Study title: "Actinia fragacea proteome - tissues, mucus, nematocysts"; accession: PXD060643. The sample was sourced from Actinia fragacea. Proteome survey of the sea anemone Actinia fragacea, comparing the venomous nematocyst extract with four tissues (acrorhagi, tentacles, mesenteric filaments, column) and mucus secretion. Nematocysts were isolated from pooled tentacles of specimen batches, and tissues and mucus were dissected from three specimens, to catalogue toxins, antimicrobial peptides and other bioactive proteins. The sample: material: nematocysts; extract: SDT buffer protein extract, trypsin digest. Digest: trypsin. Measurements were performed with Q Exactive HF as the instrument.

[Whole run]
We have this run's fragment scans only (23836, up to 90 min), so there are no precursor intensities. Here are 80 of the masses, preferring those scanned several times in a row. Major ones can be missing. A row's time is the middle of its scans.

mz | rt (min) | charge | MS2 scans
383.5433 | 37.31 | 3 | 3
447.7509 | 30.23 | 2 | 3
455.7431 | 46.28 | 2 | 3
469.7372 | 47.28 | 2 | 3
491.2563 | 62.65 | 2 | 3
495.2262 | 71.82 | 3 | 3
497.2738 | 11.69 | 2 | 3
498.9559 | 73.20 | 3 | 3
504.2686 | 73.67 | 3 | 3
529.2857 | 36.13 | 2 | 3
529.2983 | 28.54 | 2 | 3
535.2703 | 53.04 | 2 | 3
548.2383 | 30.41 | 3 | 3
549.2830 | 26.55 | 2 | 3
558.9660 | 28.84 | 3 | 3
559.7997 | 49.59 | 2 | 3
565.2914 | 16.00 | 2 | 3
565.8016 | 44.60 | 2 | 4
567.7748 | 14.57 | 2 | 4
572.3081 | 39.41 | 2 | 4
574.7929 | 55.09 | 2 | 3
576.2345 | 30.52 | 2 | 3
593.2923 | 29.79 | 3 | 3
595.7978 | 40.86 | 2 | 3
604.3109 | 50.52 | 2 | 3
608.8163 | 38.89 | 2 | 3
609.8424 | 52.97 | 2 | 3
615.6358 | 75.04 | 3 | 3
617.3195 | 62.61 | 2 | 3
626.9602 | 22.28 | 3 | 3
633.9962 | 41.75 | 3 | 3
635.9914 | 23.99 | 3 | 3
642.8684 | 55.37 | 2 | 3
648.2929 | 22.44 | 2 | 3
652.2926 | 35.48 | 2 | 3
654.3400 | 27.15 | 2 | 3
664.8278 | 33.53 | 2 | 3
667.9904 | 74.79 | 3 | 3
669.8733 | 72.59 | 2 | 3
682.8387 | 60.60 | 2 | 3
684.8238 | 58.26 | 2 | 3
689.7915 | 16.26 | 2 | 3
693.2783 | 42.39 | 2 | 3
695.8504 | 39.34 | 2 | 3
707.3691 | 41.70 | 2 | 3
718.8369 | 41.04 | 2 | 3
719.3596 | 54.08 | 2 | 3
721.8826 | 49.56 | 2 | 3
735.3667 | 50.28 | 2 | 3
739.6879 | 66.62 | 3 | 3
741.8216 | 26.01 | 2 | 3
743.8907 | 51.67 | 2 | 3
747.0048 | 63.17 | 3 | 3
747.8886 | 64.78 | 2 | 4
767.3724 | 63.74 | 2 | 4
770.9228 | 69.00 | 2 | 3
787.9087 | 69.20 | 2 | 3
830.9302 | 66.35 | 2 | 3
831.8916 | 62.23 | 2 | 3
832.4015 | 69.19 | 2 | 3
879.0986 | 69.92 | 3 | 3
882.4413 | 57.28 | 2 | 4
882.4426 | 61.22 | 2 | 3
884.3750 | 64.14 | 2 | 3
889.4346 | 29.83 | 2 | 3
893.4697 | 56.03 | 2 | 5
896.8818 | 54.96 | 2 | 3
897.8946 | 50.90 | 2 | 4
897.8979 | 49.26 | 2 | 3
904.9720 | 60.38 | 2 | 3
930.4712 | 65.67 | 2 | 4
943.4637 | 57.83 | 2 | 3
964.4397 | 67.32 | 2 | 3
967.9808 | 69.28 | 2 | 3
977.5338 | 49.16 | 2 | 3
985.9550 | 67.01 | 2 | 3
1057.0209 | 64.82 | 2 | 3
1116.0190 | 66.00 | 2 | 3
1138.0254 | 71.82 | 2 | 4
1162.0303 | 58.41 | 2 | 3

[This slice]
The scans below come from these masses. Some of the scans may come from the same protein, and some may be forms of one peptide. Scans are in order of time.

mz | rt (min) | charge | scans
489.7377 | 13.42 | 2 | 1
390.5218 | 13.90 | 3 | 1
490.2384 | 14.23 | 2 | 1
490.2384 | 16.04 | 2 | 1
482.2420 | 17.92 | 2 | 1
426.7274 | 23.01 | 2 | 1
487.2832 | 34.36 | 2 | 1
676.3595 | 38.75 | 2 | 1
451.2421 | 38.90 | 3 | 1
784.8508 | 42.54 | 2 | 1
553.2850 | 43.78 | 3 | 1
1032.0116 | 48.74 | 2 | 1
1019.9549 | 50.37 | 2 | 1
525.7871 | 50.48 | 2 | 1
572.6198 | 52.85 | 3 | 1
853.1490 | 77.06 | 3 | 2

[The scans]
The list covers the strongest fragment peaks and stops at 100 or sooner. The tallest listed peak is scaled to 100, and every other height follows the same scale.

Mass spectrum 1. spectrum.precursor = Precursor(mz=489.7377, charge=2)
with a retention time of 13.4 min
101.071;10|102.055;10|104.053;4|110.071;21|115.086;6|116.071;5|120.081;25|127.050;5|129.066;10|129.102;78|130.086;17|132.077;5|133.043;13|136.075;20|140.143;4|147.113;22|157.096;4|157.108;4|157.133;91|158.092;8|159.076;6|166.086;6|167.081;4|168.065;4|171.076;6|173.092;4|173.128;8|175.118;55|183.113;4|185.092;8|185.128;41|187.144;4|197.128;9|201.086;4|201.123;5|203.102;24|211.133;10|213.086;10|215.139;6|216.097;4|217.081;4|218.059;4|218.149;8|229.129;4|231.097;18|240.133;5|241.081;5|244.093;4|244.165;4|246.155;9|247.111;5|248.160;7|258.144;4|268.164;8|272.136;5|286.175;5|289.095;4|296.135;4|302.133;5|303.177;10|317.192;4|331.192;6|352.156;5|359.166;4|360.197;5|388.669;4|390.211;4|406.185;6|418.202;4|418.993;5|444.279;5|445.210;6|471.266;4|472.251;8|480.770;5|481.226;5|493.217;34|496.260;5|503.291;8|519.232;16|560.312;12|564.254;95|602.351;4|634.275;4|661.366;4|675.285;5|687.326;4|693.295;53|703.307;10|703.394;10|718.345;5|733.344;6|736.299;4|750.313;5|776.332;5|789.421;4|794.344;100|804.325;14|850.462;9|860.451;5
Fragment ions: 102.055: imm. E, 133.043: imm. C(cam), 157.108: y1-H2O, 157.133: a2, 158.092: y1-NH3, 159.076: int(AS), 173.092: int(EA-CO), 175.118: y1, 185.128: b2, 187.144: int(LT-CO), 197.128: int(LT-H2O), 201.086: int(EA), 203.102: int(TE-CO), 213.086: int(TE-H2O), 215.139: int(LT), 229.129: y2-NH3, 231.097: int(TE), 246.155: y2, 247.111: y4^2+, 268.164: b3-H2O, 286.175: b3, 302.133: int(TEA), 388.669: y7-H2O^2+, 406.185: y3, 445.210: y8-H2O^2+, 481.226: precursor-NH3^2+, 493.217: y4, 564.254: y5, 675.285: y6-H2O, 693.295: y6, 776.332: y7-H2O, 794.344: y7
Suggested sequence: ALTEASC(cam)AR (99%)
Protein: Aminopeptidase (LOC116303662, A0A6P8IQB2, Actinia tenebrosa)

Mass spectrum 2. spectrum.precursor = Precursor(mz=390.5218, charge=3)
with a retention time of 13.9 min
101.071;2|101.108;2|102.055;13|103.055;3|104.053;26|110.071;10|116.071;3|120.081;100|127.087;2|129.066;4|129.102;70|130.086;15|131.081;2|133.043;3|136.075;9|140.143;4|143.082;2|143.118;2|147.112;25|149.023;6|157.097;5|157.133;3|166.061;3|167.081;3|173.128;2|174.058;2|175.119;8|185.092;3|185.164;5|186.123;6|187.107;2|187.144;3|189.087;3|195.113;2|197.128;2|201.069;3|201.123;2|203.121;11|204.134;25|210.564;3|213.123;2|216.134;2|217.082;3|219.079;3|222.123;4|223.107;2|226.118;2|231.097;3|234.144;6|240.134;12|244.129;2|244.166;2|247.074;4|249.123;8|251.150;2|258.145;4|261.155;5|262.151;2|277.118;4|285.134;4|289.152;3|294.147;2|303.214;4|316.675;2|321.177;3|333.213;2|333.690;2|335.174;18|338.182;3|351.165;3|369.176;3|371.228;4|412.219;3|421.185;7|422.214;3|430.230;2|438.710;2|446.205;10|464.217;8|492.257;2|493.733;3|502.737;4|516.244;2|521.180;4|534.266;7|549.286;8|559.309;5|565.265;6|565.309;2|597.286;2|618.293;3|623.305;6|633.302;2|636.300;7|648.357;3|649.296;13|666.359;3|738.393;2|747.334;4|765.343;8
Fragment ions: 101.108: imm. K, 102.055: imm. E, 104.053: imm. M, 120.081: imm. F, 129.102: y1-H2O, 130.086: y1-NH3, 147.112: y1, 186.123: y2-H2O, 187.107: y2-NH3, 204.134: y2, 231.097: int(TE), 240.134: int(EK-H2O), 249.123: a2, 258.145: int(EK), 277.118: b2, 294.147: b5-H2O^2+, 335.174: y3, 430.230: int(KEAT), 438.710: y8-NH3^2+, 446.205: y4-H2O, 464.217: y4, 502.737: y9-H2O^2+, 516.244: b4-H2O, 565.265: y5, 618.293: y6-H2O, 636.300: y6, 747.334: y7-H2O, 765.343: y7
Suggested sequence: FEKEATEMGK (99%)
Protein: Elongation factor 1-alpha (LOC116294151, A0A6P8HMH9, Actinia tenebrosa)

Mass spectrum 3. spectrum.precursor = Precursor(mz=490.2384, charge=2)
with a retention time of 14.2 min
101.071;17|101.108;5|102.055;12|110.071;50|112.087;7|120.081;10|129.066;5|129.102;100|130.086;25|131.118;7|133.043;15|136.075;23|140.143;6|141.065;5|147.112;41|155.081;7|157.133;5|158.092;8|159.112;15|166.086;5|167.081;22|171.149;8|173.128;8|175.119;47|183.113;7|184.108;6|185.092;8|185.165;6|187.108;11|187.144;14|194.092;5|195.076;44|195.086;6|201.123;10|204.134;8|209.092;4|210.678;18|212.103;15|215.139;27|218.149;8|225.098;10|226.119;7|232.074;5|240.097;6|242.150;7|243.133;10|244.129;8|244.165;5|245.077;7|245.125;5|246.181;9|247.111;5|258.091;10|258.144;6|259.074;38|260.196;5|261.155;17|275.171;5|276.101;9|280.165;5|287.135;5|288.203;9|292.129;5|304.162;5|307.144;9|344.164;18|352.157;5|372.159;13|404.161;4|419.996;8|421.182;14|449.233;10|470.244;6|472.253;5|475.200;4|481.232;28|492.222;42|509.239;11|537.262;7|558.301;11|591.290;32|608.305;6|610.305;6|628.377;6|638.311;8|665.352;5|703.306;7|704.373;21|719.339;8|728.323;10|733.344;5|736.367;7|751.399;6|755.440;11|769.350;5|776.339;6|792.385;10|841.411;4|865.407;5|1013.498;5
Fragment ions: 101.071: a1, 101.108: imm. K, 129.102: y1-H2O, 130.086: y1-NH3, 133.043: imm. C(cam), 147.112: y1, 212.103: b2-CH4SO, 244.129: y2-NH3, 258.091: b2-H2O, 259.074: b2-NH3, 261.155: y2, 276.101: b2, 372.159: b3-NH3, 404.161: y3-NH3, 421.182: y3, 470.244: b4-H2O, 475.200: y4-NH3, 481.232: precursor-H2O^2+, 492.222: y4, 591.290: y5, 704.373: y6
Suggested sequence: QM(ox)IVAC(cam)NK (99%)
Protein: Elongation factor 1-alpha (LOC116294151, A0A6P8HMH9, Actinia tenebrosa)

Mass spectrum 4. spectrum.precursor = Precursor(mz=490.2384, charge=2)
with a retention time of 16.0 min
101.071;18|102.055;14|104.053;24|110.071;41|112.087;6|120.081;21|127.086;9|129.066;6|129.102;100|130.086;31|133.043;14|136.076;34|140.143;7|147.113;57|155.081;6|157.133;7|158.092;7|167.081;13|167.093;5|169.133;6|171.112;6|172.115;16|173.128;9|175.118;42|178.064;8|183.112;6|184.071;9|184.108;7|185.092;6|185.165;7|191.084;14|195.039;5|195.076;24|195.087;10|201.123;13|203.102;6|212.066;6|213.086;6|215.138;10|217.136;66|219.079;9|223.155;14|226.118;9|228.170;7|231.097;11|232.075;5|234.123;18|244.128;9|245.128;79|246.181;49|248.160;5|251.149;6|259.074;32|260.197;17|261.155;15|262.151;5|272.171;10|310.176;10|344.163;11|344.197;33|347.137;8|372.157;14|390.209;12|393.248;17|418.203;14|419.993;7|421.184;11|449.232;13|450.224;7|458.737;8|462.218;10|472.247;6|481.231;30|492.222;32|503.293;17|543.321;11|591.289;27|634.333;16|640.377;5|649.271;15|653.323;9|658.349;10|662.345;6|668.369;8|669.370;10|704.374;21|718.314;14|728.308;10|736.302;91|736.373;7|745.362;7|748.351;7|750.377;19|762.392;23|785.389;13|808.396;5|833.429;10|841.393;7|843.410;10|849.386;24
Same precursor as scan 3, but 2 min later. Recurring here: scan 3's y1, y2, y3, y4, y5 and y6.
Fragment ions: 101.071: a1, 104.053: imm. M, 129.102: y1-H2O, 130.086: y1-NH3, 133.043: imm. C(cam), 147.113: y1, 244.128: y2-NH3, 259.074: b2-NH3, 261.155: y2, 372.157: b3-NH3, 421.184: y3, 481.231: precursor-H2O^2+, 492.222: y4, 591.289: y5, 704.374: y6
Suggested sequence: QM(ox)IVAC(cam)NK (99%)
Protein: Elongation factor 1-alpha (LOC116294151, A0A6P8HMH9, Actinia tenebrosa)

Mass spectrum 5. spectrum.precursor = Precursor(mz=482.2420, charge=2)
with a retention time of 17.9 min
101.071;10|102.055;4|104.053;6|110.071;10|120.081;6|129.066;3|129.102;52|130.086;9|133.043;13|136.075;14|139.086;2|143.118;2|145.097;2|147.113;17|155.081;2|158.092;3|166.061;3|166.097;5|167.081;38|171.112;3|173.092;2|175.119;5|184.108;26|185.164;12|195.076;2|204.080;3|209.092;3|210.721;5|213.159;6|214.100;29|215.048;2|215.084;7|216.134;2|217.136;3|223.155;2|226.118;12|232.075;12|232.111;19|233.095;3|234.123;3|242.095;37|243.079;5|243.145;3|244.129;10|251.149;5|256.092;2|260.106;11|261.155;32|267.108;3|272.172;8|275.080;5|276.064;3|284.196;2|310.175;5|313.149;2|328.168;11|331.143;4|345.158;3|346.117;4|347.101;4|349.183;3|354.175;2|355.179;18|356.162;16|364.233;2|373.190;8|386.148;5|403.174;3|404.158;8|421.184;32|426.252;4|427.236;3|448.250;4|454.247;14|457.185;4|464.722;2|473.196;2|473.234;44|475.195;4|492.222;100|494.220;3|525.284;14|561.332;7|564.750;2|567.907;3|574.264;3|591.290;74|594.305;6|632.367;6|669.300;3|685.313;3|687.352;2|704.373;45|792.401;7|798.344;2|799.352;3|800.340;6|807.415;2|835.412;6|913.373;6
Compared with scan 3, the neutral mass is about 15.99 Da lighter. Recurring here: that scan's y1, y2, y3, y4, y5 and y6. Moved by the same mass: scan 3's b2 to 260.106.
Fragment ions: 101.071: a1, 104.053: imm. M, 129.102: y1-H2O, 130.086: y1-NH3, 133.043: imm. C(cam), 143.118: int(VA-CO), 147.113: y1, 171.112: int(VA), 185.164: int(IV-CO), 204.080: int(AC(cam)-CO), 213.159: int(IV), 232.075: int(AC(cam)), 232.111: a2, 242.095: b2-H2O, 243.079: b2-NH3, 243.145: y2-H2O, 244.129: y2-NH3, 260.106: b2, 261.155: y2, 275.080: int(C(cam)N), 284.196: int(IVA), 331.143: int(VAC(cam)), 346.117: int(AC(cam)N), 355.179: b3-H2O, 356.162: b3-NH3, 373.190: b3, 403.174: y3-H2O, 404.158: y3-NH3, 421.184: y3, 454.247: b4-H2O, 473.234: precursor-H2O^2+, 475.195: y4-NH3, 492.222: y4, 525.284: b5-H2O, 574.264: y5-NH3, 591.290: y5, 685.313: b6-H2O, 687.352: y6-NH3, 704.373: y6, 799.352: b7-H2O, 800.340: b7-NH3, 835.412: y7
Suggested sequence: QMIVAC(cam)NK (99%)
Protein: Elongation factor 1-alpha (LOC116294151, A0A6P8HMH9, Actinia tenebrosa)

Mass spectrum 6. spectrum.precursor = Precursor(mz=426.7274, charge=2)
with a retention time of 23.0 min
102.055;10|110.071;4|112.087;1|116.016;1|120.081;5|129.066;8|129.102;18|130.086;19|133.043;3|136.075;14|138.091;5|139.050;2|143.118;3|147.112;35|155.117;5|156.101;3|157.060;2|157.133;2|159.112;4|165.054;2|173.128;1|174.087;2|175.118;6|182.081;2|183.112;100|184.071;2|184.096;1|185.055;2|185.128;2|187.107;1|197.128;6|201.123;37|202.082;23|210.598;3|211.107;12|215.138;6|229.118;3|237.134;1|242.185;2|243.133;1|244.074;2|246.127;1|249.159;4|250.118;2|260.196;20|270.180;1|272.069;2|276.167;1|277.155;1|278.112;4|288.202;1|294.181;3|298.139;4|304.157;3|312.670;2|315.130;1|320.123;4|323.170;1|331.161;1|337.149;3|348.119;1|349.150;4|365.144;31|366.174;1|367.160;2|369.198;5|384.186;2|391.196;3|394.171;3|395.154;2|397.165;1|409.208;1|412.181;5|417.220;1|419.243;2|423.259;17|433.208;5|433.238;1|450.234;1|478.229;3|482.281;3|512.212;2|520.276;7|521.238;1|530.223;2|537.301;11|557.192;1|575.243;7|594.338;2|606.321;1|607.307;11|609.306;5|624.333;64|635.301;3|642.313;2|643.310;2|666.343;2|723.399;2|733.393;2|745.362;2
Fragment ions: 102.055: a1, 129.102: y1-H2O, 130.086: y1-NH3, 136.075: imm. Y, 147.112: y1, 159.112: int(VS-CO), 174.087: int(SN-CO), 184.071: int(SN-H2O), 187.107: int(VS), 201.123: a2, 202.082: int(SN), 211.107: b2-H2O, 229.118: b2, 242.185: y2-H2O, 249.159: int(YL-CO), 250.118: int(NY-CO), 260.196: y2, 277.155: int(YL), 278.112: int(NY), 298.139: b3-H2O, 304.157: y5-NH3^2+, 312.670: y5^2+, 365.144: int(SNY), 391.196: int(NYL), 412.181: b4-H2O, 423.259: y3, 478.229: int(SNYL), 520.276: y4-NH3, 537.301: y4, 575.243: b5-H2O, 606.321: y5-H2O, 607.307: y5-NH3, 624.333: y5, 723.399: y6
Suggested sequence: EVSNYLK (98%)
Protein: Elongation factor 1-alpha (LOC116294151, A0A6P8HMH9, Actinia tenebrosa)

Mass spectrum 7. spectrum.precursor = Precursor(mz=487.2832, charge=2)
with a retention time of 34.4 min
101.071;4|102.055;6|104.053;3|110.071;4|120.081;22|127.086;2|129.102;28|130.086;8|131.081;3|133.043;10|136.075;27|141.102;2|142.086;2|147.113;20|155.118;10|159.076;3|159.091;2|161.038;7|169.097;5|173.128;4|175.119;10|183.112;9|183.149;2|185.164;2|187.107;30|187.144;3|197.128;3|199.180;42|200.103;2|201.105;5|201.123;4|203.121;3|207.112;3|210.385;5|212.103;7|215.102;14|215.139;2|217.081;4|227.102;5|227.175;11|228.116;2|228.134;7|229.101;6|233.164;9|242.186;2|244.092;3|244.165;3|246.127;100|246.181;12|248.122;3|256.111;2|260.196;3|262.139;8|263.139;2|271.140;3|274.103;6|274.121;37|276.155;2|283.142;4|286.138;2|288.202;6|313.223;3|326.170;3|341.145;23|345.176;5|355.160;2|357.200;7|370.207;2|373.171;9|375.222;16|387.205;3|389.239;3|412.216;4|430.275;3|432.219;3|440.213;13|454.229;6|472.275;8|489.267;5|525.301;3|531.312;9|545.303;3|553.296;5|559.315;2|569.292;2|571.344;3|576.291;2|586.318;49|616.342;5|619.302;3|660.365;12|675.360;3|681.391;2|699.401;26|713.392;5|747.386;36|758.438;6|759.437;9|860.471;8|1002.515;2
Fragment ions: 102.055: imm. E, 129.102: y1-H2O, 130.086: y1-NH3, 147.113: y1, 199.180: a2, 227.175: b2, 262.139: y2, 375.222: y3, 531.312: y5, 747.386: y7, 860.471: y8
Suggested sequence: LLSEGVIDK (99%)
Protein: Anoctamin (LOC116299980, A0A6P8I7M1, Actinia tenebrosa)
Likely co-fragmented peptide: C(cam)IIPNEVK (2+, m/z 486.76): 246.181: y2, 274.121: b2, 387.205: b3, 489.267: y4, 586.318: y5, 699.401: y6

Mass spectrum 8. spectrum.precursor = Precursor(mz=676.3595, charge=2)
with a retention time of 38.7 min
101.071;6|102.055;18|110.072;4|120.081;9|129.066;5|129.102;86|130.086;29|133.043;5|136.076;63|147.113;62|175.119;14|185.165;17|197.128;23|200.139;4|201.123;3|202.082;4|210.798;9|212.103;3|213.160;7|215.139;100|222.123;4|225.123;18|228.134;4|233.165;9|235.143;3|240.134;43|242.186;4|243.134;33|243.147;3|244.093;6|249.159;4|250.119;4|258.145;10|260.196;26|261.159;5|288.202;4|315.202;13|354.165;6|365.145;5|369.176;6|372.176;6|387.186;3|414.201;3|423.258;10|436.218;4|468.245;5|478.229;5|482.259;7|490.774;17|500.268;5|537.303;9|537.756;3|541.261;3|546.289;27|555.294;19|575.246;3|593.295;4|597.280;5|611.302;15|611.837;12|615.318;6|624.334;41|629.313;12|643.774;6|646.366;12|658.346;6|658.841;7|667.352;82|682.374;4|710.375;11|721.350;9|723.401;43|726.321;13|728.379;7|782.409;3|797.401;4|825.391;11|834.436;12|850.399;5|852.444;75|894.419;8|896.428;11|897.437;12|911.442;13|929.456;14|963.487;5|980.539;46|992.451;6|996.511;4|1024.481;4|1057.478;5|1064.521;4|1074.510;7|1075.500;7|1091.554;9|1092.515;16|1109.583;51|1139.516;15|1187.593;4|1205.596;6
Compared with scan 6, the neutral mass is about 499.26 Da heavier. Recurring here: scan 6's y1, y2, y3, y4, y5 and y6. Moved by the same mass: that scan's b2 to 728.379 (b6 here).
Fragment ions: 102.055: a1, 129.102: y1-H2O, 130.086: y1-NH3, 136.076: imm. Y, 147.113: y1, 202.082: int(SN), 215.139: a2, 225.123: b2-H2O, 240.134: int(EK-H2O), 242.186: y2-H2O, 243.134: b2, 258.145: int(EK), 260.196: y2, 354.165: b3-H2O, 365.145: int(SNY), 369.176: int(EKE-H2O), 372.176: b3, 387.186: int(EKE), 423.258: y3, 478.229: int(SNYL), 482.259: b4-H2O, 490.774: y8^2+, 500.268: b4, 537.303: y4, 537.756: b9-H2O^2+, 546.289: y9-H2O^2+, 555.294: y9^2+, 611.302: b5-H2O, 611.837: y10^2+, 624.334: y5, 629.313: b5, 667.352: precursor-H2O^2+, 710.375: b6-H2O, 723.401: y6, 728.379: b6, 797.401: b7-H2O, 834.436: y7-H2O, 852.444: y7, 911.442: b8-H2O, 929.456: b8, 980.539: y8, 1064.521: a9, 1074.510: b9-H2O, 1075.500: b9-NH3, 1092.515: b9, 1109.583: y9, 1187.593: b10-H2O, 1205.596: b10
Suggested sequence: EIEKEVSNYLK (99%)
Protein: Elongation factor 1-alpha (LOC116294151, A0A6P8HMH9, Actinia tenebrosa)

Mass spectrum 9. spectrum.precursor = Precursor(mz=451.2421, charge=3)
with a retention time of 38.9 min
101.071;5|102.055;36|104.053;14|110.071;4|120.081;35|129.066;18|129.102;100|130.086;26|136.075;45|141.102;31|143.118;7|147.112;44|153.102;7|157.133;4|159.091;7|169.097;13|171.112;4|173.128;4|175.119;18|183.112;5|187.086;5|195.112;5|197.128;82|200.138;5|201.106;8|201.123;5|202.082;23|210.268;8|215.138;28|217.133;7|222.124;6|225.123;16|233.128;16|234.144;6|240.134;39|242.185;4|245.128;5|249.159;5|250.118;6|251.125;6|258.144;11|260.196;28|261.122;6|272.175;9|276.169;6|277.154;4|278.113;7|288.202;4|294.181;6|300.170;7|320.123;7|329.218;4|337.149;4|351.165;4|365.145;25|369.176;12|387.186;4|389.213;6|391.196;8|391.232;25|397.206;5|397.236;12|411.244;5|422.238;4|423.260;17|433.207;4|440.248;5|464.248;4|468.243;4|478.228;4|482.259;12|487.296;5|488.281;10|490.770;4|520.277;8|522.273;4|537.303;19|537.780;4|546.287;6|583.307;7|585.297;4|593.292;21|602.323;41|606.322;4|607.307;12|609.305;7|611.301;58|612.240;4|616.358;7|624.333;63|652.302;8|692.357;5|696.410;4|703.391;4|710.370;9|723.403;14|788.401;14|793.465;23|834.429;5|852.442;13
The same neutral mass as scan 8, in a different charge state and at about the same time. Shared peaks include that scan's y1, y2, y3, y4, y5, y6, y7 and y8^2+.
Fragment ions: 102.055: a1, 129.102: y1-H2O, 130.086: y1-NH3, 136.075: imm. Y, 147.112: y1, 215.138: a2, 225.123: b2-H2O, 242.185: y2-H2O, 260.196: y2, 365.145: int(SNY), 369.176: int(EKE-H2O), 387.186: int(EKE), 391.196: int(NYL), 423.260: y3, 478.228: int(SNYL), 482.259: b4-H2O, 490.770: y8^2+, 520.277: y4-NH3, 537.303: y4, 546.287: y9-H2O^2+, 606.322: y5-H2O, 607.307: y5-NH3, 611.301: b5-H2O, 624.333: y5, 710.370: b6-H2O, 723.403: y6, 834.429: y7-H2O, 852.442: y7
Suggested sequence: EIEKEVSNYLK (99%)
Protein: Elongation factor 1-alpha (LOC116294151, A0A6P8HMH9, Actinia tenebrosa)

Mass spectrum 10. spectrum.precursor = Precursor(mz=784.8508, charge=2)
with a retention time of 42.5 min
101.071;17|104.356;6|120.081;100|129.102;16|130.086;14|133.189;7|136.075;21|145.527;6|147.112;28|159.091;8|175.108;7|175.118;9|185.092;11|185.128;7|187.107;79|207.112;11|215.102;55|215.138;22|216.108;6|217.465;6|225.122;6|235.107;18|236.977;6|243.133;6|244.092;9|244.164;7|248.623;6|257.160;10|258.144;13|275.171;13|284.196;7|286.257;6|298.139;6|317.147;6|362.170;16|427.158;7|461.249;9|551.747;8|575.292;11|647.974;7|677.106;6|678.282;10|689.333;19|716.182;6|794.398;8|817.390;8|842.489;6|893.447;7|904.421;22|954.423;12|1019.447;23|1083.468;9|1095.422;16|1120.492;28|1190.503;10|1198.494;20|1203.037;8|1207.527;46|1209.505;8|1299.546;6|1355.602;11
Fragment ions: 101.071: imm. Q, 120.081: imm. F, 129.102: y1-H2O, 130.086: y1-NH3, 147.112: y1, 159.091: imm. W, 187.107: a2, 207.112: int(FS-CO), 215.102: b2, 235.107: int(FS), 257.160: y2-H2O, 258.144: y2-NH3, 275.171: y2, 362.170: b3, 461.249: y3, 551.747: y9-H2O^2+, 575.292: y4, 689.333: y5, 817.390: y6, 904.421: y7, 1019.447: y8, 1120.492: y9, 1190.503: y10-NH3, 1207.527: y10
Suggested sequence: DVFSTDSQNNWQK (99%)
Protein: Anoctamin (LOC116299980, A0A6P8I7M1, Actinia tenebrosa)

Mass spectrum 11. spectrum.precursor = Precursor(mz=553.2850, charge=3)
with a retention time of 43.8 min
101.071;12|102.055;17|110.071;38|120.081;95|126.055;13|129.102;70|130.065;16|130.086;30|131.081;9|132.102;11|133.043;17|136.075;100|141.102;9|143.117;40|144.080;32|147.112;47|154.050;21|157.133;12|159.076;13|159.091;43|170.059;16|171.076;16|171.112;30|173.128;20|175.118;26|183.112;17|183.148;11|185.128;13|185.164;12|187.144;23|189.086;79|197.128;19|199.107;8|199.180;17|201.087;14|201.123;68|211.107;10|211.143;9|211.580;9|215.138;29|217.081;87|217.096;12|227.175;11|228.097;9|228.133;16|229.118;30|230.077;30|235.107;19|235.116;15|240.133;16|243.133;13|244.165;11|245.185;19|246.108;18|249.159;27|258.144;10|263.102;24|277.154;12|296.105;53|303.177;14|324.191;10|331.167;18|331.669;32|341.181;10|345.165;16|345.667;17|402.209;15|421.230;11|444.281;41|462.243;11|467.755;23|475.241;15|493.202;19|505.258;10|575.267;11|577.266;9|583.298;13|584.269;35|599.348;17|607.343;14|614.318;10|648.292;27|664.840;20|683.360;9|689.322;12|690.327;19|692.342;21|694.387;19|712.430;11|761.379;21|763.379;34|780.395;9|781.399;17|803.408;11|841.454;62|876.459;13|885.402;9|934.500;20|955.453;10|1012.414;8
Fragment ions: 102.055: imm. E, 110.071: imm. H, 129.102: y1-H2O, 130.086: y1-NH3, 136.075: imm. Y, 147.112: y1, 189.086: a2, 217.081: b2, 228.097: int(TGS-H2O), 240.133: int(GSL-H2O), 246.108: int(TGS), 258.144: int(GSL), 421.230: y7^2+, 444.281: y4, 575.267: b6, 607.343: y5, 614.318: y11^2+, 664.840: y12^2+, 841.454: y7
Suggested sequence: SEITGSLEPHYPSIK (99%)
Protein: Anoctamin (LOC116299980, A0A6P8I7M1, Actinia tenebrosa)

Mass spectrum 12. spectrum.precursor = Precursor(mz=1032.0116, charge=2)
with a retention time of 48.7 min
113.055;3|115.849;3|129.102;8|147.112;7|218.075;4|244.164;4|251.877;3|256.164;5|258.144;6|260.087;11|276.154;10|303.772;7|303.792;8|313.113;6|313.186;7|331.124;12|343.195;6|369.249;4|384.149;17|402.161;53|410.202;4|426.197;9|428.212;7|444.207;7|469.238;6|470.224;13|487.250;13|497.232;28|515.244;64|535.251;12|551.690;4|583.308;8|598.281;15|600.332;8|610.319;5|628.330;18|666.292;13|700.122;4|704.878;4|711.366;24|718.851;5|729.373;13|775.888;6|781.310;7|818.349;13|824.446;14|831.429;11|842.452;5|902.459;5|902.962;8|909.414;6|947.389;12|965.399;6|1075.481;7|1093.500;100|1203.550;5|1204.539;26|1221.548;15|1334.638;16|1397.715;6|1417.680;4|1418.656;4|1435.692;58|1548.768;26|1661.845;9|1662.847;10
Fragment ions: nothing assigned
Suggested sequence: no reliable match

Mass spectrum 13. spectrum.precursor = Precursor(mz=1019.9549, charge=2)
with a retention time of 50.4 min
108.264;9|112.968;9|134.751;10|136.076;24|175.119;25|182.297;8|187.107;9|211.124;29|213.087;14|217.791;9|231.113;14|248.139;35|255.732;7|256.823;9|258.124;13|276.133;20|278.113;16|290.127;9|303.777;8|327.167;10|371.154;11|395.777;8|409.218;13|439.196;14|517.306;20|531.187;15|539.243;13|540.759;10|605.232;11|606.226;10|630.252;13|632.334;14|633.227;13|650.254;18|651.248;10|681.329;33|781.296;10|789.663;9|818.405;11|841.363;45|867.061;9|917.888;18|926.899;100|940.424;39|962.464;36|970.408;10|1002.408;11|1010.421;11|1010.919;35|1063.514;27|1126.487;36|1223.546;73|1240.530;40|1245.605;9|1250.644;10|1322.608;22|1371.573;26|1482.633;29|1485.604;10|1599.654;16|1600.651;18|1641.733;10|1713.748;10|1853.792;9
Fragment ions: 175.119: y1, 187.107: b2, 371.154: int(PDGT), 517.306: y4, 531.187: int(PDGTC(cam)), 539.243: b6-H2O, 630.252: int(PDGTC(cam)V), 632.334: y5, 818.405: y6, 917.888: y16-H2O^2+, 926.899: y16^2+, 962.464: y8, 970.408: y17^2+, 1063.514: y9, 1223.546: y10, 1322.608: y11, 1482.633: y12
Suggested sequence: VSPDGTC(cam)VC(cam)TGSWDQTLR (99%)
Protein: Guanine nucleotide-binding protein subunit beta-5-like (LOC116306642, A0A6P8IZI4, Actinia tenebrosa)

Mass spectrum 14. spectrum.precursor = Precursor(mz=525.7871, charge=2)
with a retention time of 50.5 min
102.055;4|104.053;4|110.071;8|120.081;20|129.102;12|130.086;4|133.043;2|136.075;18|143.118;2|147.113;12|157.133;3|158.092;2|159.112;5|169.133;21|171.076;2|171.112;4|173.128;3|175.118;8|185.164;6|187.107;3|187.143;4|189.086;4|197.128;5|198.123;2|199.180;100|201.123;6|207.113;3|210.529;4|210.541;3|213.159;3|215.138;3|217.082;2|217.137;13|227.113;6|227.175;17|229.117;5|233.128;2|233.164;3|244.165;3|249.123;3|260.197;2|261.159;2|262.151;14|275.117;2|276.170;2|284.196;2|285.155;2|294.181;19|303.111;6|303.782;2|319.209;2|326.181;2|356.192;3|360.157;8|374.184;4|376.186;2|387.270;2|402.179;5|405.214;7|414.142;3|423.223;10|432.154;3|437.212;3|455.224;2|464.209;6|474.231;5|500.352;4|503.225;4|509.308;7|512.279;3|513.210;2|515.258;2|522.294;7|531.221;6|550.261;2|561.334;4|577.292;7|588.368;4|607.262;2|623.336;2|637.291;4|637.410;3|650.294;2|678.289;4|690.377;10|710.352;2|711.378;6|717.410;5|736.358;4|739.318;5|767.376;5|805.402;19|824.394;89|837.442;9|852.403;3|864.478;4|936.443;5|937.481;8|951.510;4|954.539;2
Fragment ions: 102.055: imm. E, 104.053: imm. M, 120.081: imm. F, 129.102: y1-H2O, 130.086: y1-NH3, 143.118: int(IG-CO), 147.113: y1, 171.112: int(IG), 199.180: a2, 201.123: int(VE-CO), 227.175: b2, 229.117: int(VE), 276.170: y2-H2O, 284.196: b3, 285.155: int(IGGG), 294.181: y2, 303.111: int(GGGM), 360.157: int(MVE), 376.186: int(VEF), 405.214: y3-H2O, 423.223: y3, 522.294: y4, 710.352: y6, 767.376: y7, 824.394: y8, 937.481: y9
Suggested sequence: LIGGGMVEFK (99%)
Protein: Anoctamin (LOC116299980, A0A6P8I7M1, Actinia tenebrosa)

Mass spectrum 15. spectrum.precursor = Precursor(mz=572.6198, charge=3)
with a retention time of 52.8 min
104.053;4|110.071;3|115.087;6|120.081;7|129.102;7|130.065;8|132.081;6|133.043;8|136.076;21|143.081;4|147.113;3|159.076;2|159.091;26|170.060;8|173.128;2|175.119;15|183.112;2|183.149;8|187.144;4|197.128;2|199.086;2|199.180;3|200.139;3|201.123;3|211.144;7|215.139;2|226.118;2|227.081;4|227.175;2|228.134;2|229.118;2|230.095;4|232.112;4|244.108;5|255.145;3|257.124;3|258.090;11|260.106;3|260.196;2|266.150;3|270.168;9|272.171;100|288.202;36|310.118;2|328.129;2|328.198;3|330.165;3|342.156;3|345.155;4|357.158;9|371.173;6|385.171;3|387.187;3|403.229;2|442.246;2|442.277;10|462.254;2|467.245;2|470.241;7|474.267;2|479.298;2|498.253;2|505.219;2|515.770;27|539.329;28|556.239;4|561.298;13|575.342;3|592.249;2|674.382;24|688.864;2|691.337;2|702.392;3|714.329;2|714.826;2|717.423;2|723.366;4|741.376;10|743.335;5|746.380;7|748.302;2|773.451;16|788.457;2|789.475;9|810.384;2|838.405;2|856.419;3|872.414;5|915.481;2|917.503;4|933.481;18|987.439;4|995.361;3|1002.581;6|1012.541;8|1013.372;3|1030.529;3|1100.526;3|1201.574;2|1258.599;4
Fragment ions: 104.053: imm. M, 159.091: imm. W, 175.119: y1, 244.108: b2, 255.145: y2-NH3, 272.171: y2, 330.165: int(TLD), 345.155: b3, 385.171: int(PSEA), 387.187: int(GTLD), 498.253: int(PSEAL), 714.329: b13-NH3^2+, 714.826: b13-NH3^2+ iso1, 915.481: y8, 1012.541: y9, 1258.599: y11
Suggested sequence: WGTLDMPSEALKDPR (99%)
Protein: Anoctamin (LOC116299980, A0A6P8I7M1, Actinia tenebrosa)

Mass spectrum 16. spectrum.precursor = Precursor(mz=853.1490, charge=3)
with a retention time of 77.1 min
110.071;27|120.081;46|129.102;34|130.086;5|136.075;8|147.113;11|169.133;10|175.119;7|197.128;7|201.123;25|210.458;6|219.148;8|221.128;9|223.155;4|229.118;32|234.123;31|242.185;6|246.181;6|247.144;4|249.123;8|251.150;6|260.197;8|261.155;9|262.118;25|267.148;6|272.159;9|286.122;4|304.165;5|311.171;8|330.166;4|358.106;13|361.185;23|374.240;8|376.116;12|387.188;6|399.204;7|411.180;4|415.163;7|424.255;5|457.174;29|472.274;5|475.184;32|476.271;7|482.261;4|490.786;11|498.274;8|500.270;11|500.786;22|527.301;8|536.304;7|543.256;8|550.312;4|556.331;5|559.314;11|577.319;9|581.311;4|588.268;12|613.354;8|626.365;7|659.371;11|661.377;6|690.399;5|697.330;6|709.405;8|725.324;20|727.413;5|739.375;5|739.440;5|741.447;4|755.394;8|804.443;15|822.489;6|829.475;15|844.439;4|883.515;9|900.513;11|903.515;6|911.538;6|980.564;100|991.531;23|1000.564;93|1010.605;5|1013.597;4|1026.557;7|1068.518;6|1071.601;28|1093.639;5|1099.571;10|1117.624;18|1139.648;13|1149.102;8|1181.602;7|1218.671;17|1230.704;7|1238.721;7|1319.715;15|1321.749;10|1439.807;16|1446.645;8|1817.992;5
Fragment ions: 120.081: imm. F, 129.102: y1-H2O, 130.086: y1-NH3, 147.113: y1, 201.123: a2, 229.118: b2, 246.181: y2, 272.159: int(TGI), 286.122: int(PGM), 311.171: int(PVN), 330.166: b3, 387.188: b4, 399.204: int(PGML), 424.255: int(PVNL), 472.274: a5, 476.271: y4, 482.261: b5-H2O, 498.274: int(PGMLV), 500.270: b5, 500.786: y9^2+, 527.301: y10-H2O^2+, 536.304: y10^2+, 577.319: y5, 613.354: b6, 661.377: b13-H2O^2+, 690.399: y6, 741.447: b7, 804.443: y7, 903.515: y8, 1000.564: y9, 1026.557: b10, 1071.601: y10, 1139.648: b11, 1218.671: y11, 1238.721: b12, 1319.715: y12, 1321.749: b13-H2O
Suggested sequence: VETGILKPGMLVTFAPVNLTTEVK (99%)
Protein: Elongation factor 1-alpha (LOC116294151, A0A6P8HMH9, Actinia tenebrosa)

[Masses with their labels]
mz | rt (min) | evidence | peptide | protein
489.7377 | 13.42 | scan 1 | ALTEASC(cam)AR | Aminopeptidase (A0A6P8IQB2)
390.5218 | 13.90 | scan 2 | FEKEATEMGK | Elongation factor 1-alpha (A0A6P8HMH9)
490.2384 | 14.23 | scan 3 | QM(ox)IVAC(cam)NK | Elongation factor 1-alpha (A0A6P8HMH9)
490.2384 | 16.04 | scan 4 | QM(ox)IVAC(cam)NK | Elongation factor 1-alpha (A0A6P8HMH9)
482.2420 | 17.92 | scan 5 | QMIVAC(cam)NK | Elongation factor 1-alpha (A0A6P8HMH9)
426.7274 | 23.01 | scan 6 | EVSNYLK | Elongation factor 1-alpha (A0A6P8HMH9)
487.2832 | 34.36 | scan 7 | LLSEGVIDK | Anoctamin (A0A6P8I7M1)
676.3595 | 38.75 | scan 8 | EIEKEVSNYLK | Elongation factor 1-alpha (A0A6P8HMH9)
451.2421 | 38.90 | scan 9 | EIEKEVSNYLK | Elongation factor 1-alpha (A0A6P8HMH9)
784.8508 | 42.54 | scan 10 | DVFSTDSQNNWQK | Anoctamin (A0A6P8I7M1)
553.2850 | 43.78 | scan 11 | SEITGSLEPHYPSIK | Anoctamin (A0A6P8I7M1)
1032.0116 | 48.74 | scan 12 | unlabelled | -
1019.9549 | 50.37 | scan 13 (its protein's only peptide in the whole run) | VSPDGTC(cam)VC(cam)TGSWDQTLR | Guanine nucleotide-binding protein subunit beta-5-like (A0A6P8IZI4) (rests on one peptide)
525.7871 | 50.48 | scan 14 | LIGGGMVEFK | Anoctamin (A0A6P8I7M1)
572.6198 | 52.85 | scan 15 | WGTLDMPSEALKDPR | Anoctamin (A0A6P8I7M1)
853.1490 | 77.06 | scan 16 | VETGILKPGMLVTFAPVNLTTEVK | Elongation factor 1-alpha (A0A6P8HMH9)

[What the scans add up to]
- Scans 2, 3, 4, 5, 6, 8, 9 and 16: 5 peptides of Elongation factor 1-alpha (LOC116294151, A0A6P8HMH9, Actinia tenebrosa). These scans cover residues 50-59, 155-162, 177-187 and 276-299 of its 471 residues.
- Scans 7, 10, 11, 14 and 15: 5 peptides of Anoctamin (LOC116299980, A0A6P8I7M1, Actinia tenebrosa). These scans cover residues 18-30, 116-125, 181-189, 295-309 and 319-333 of its 702 residues.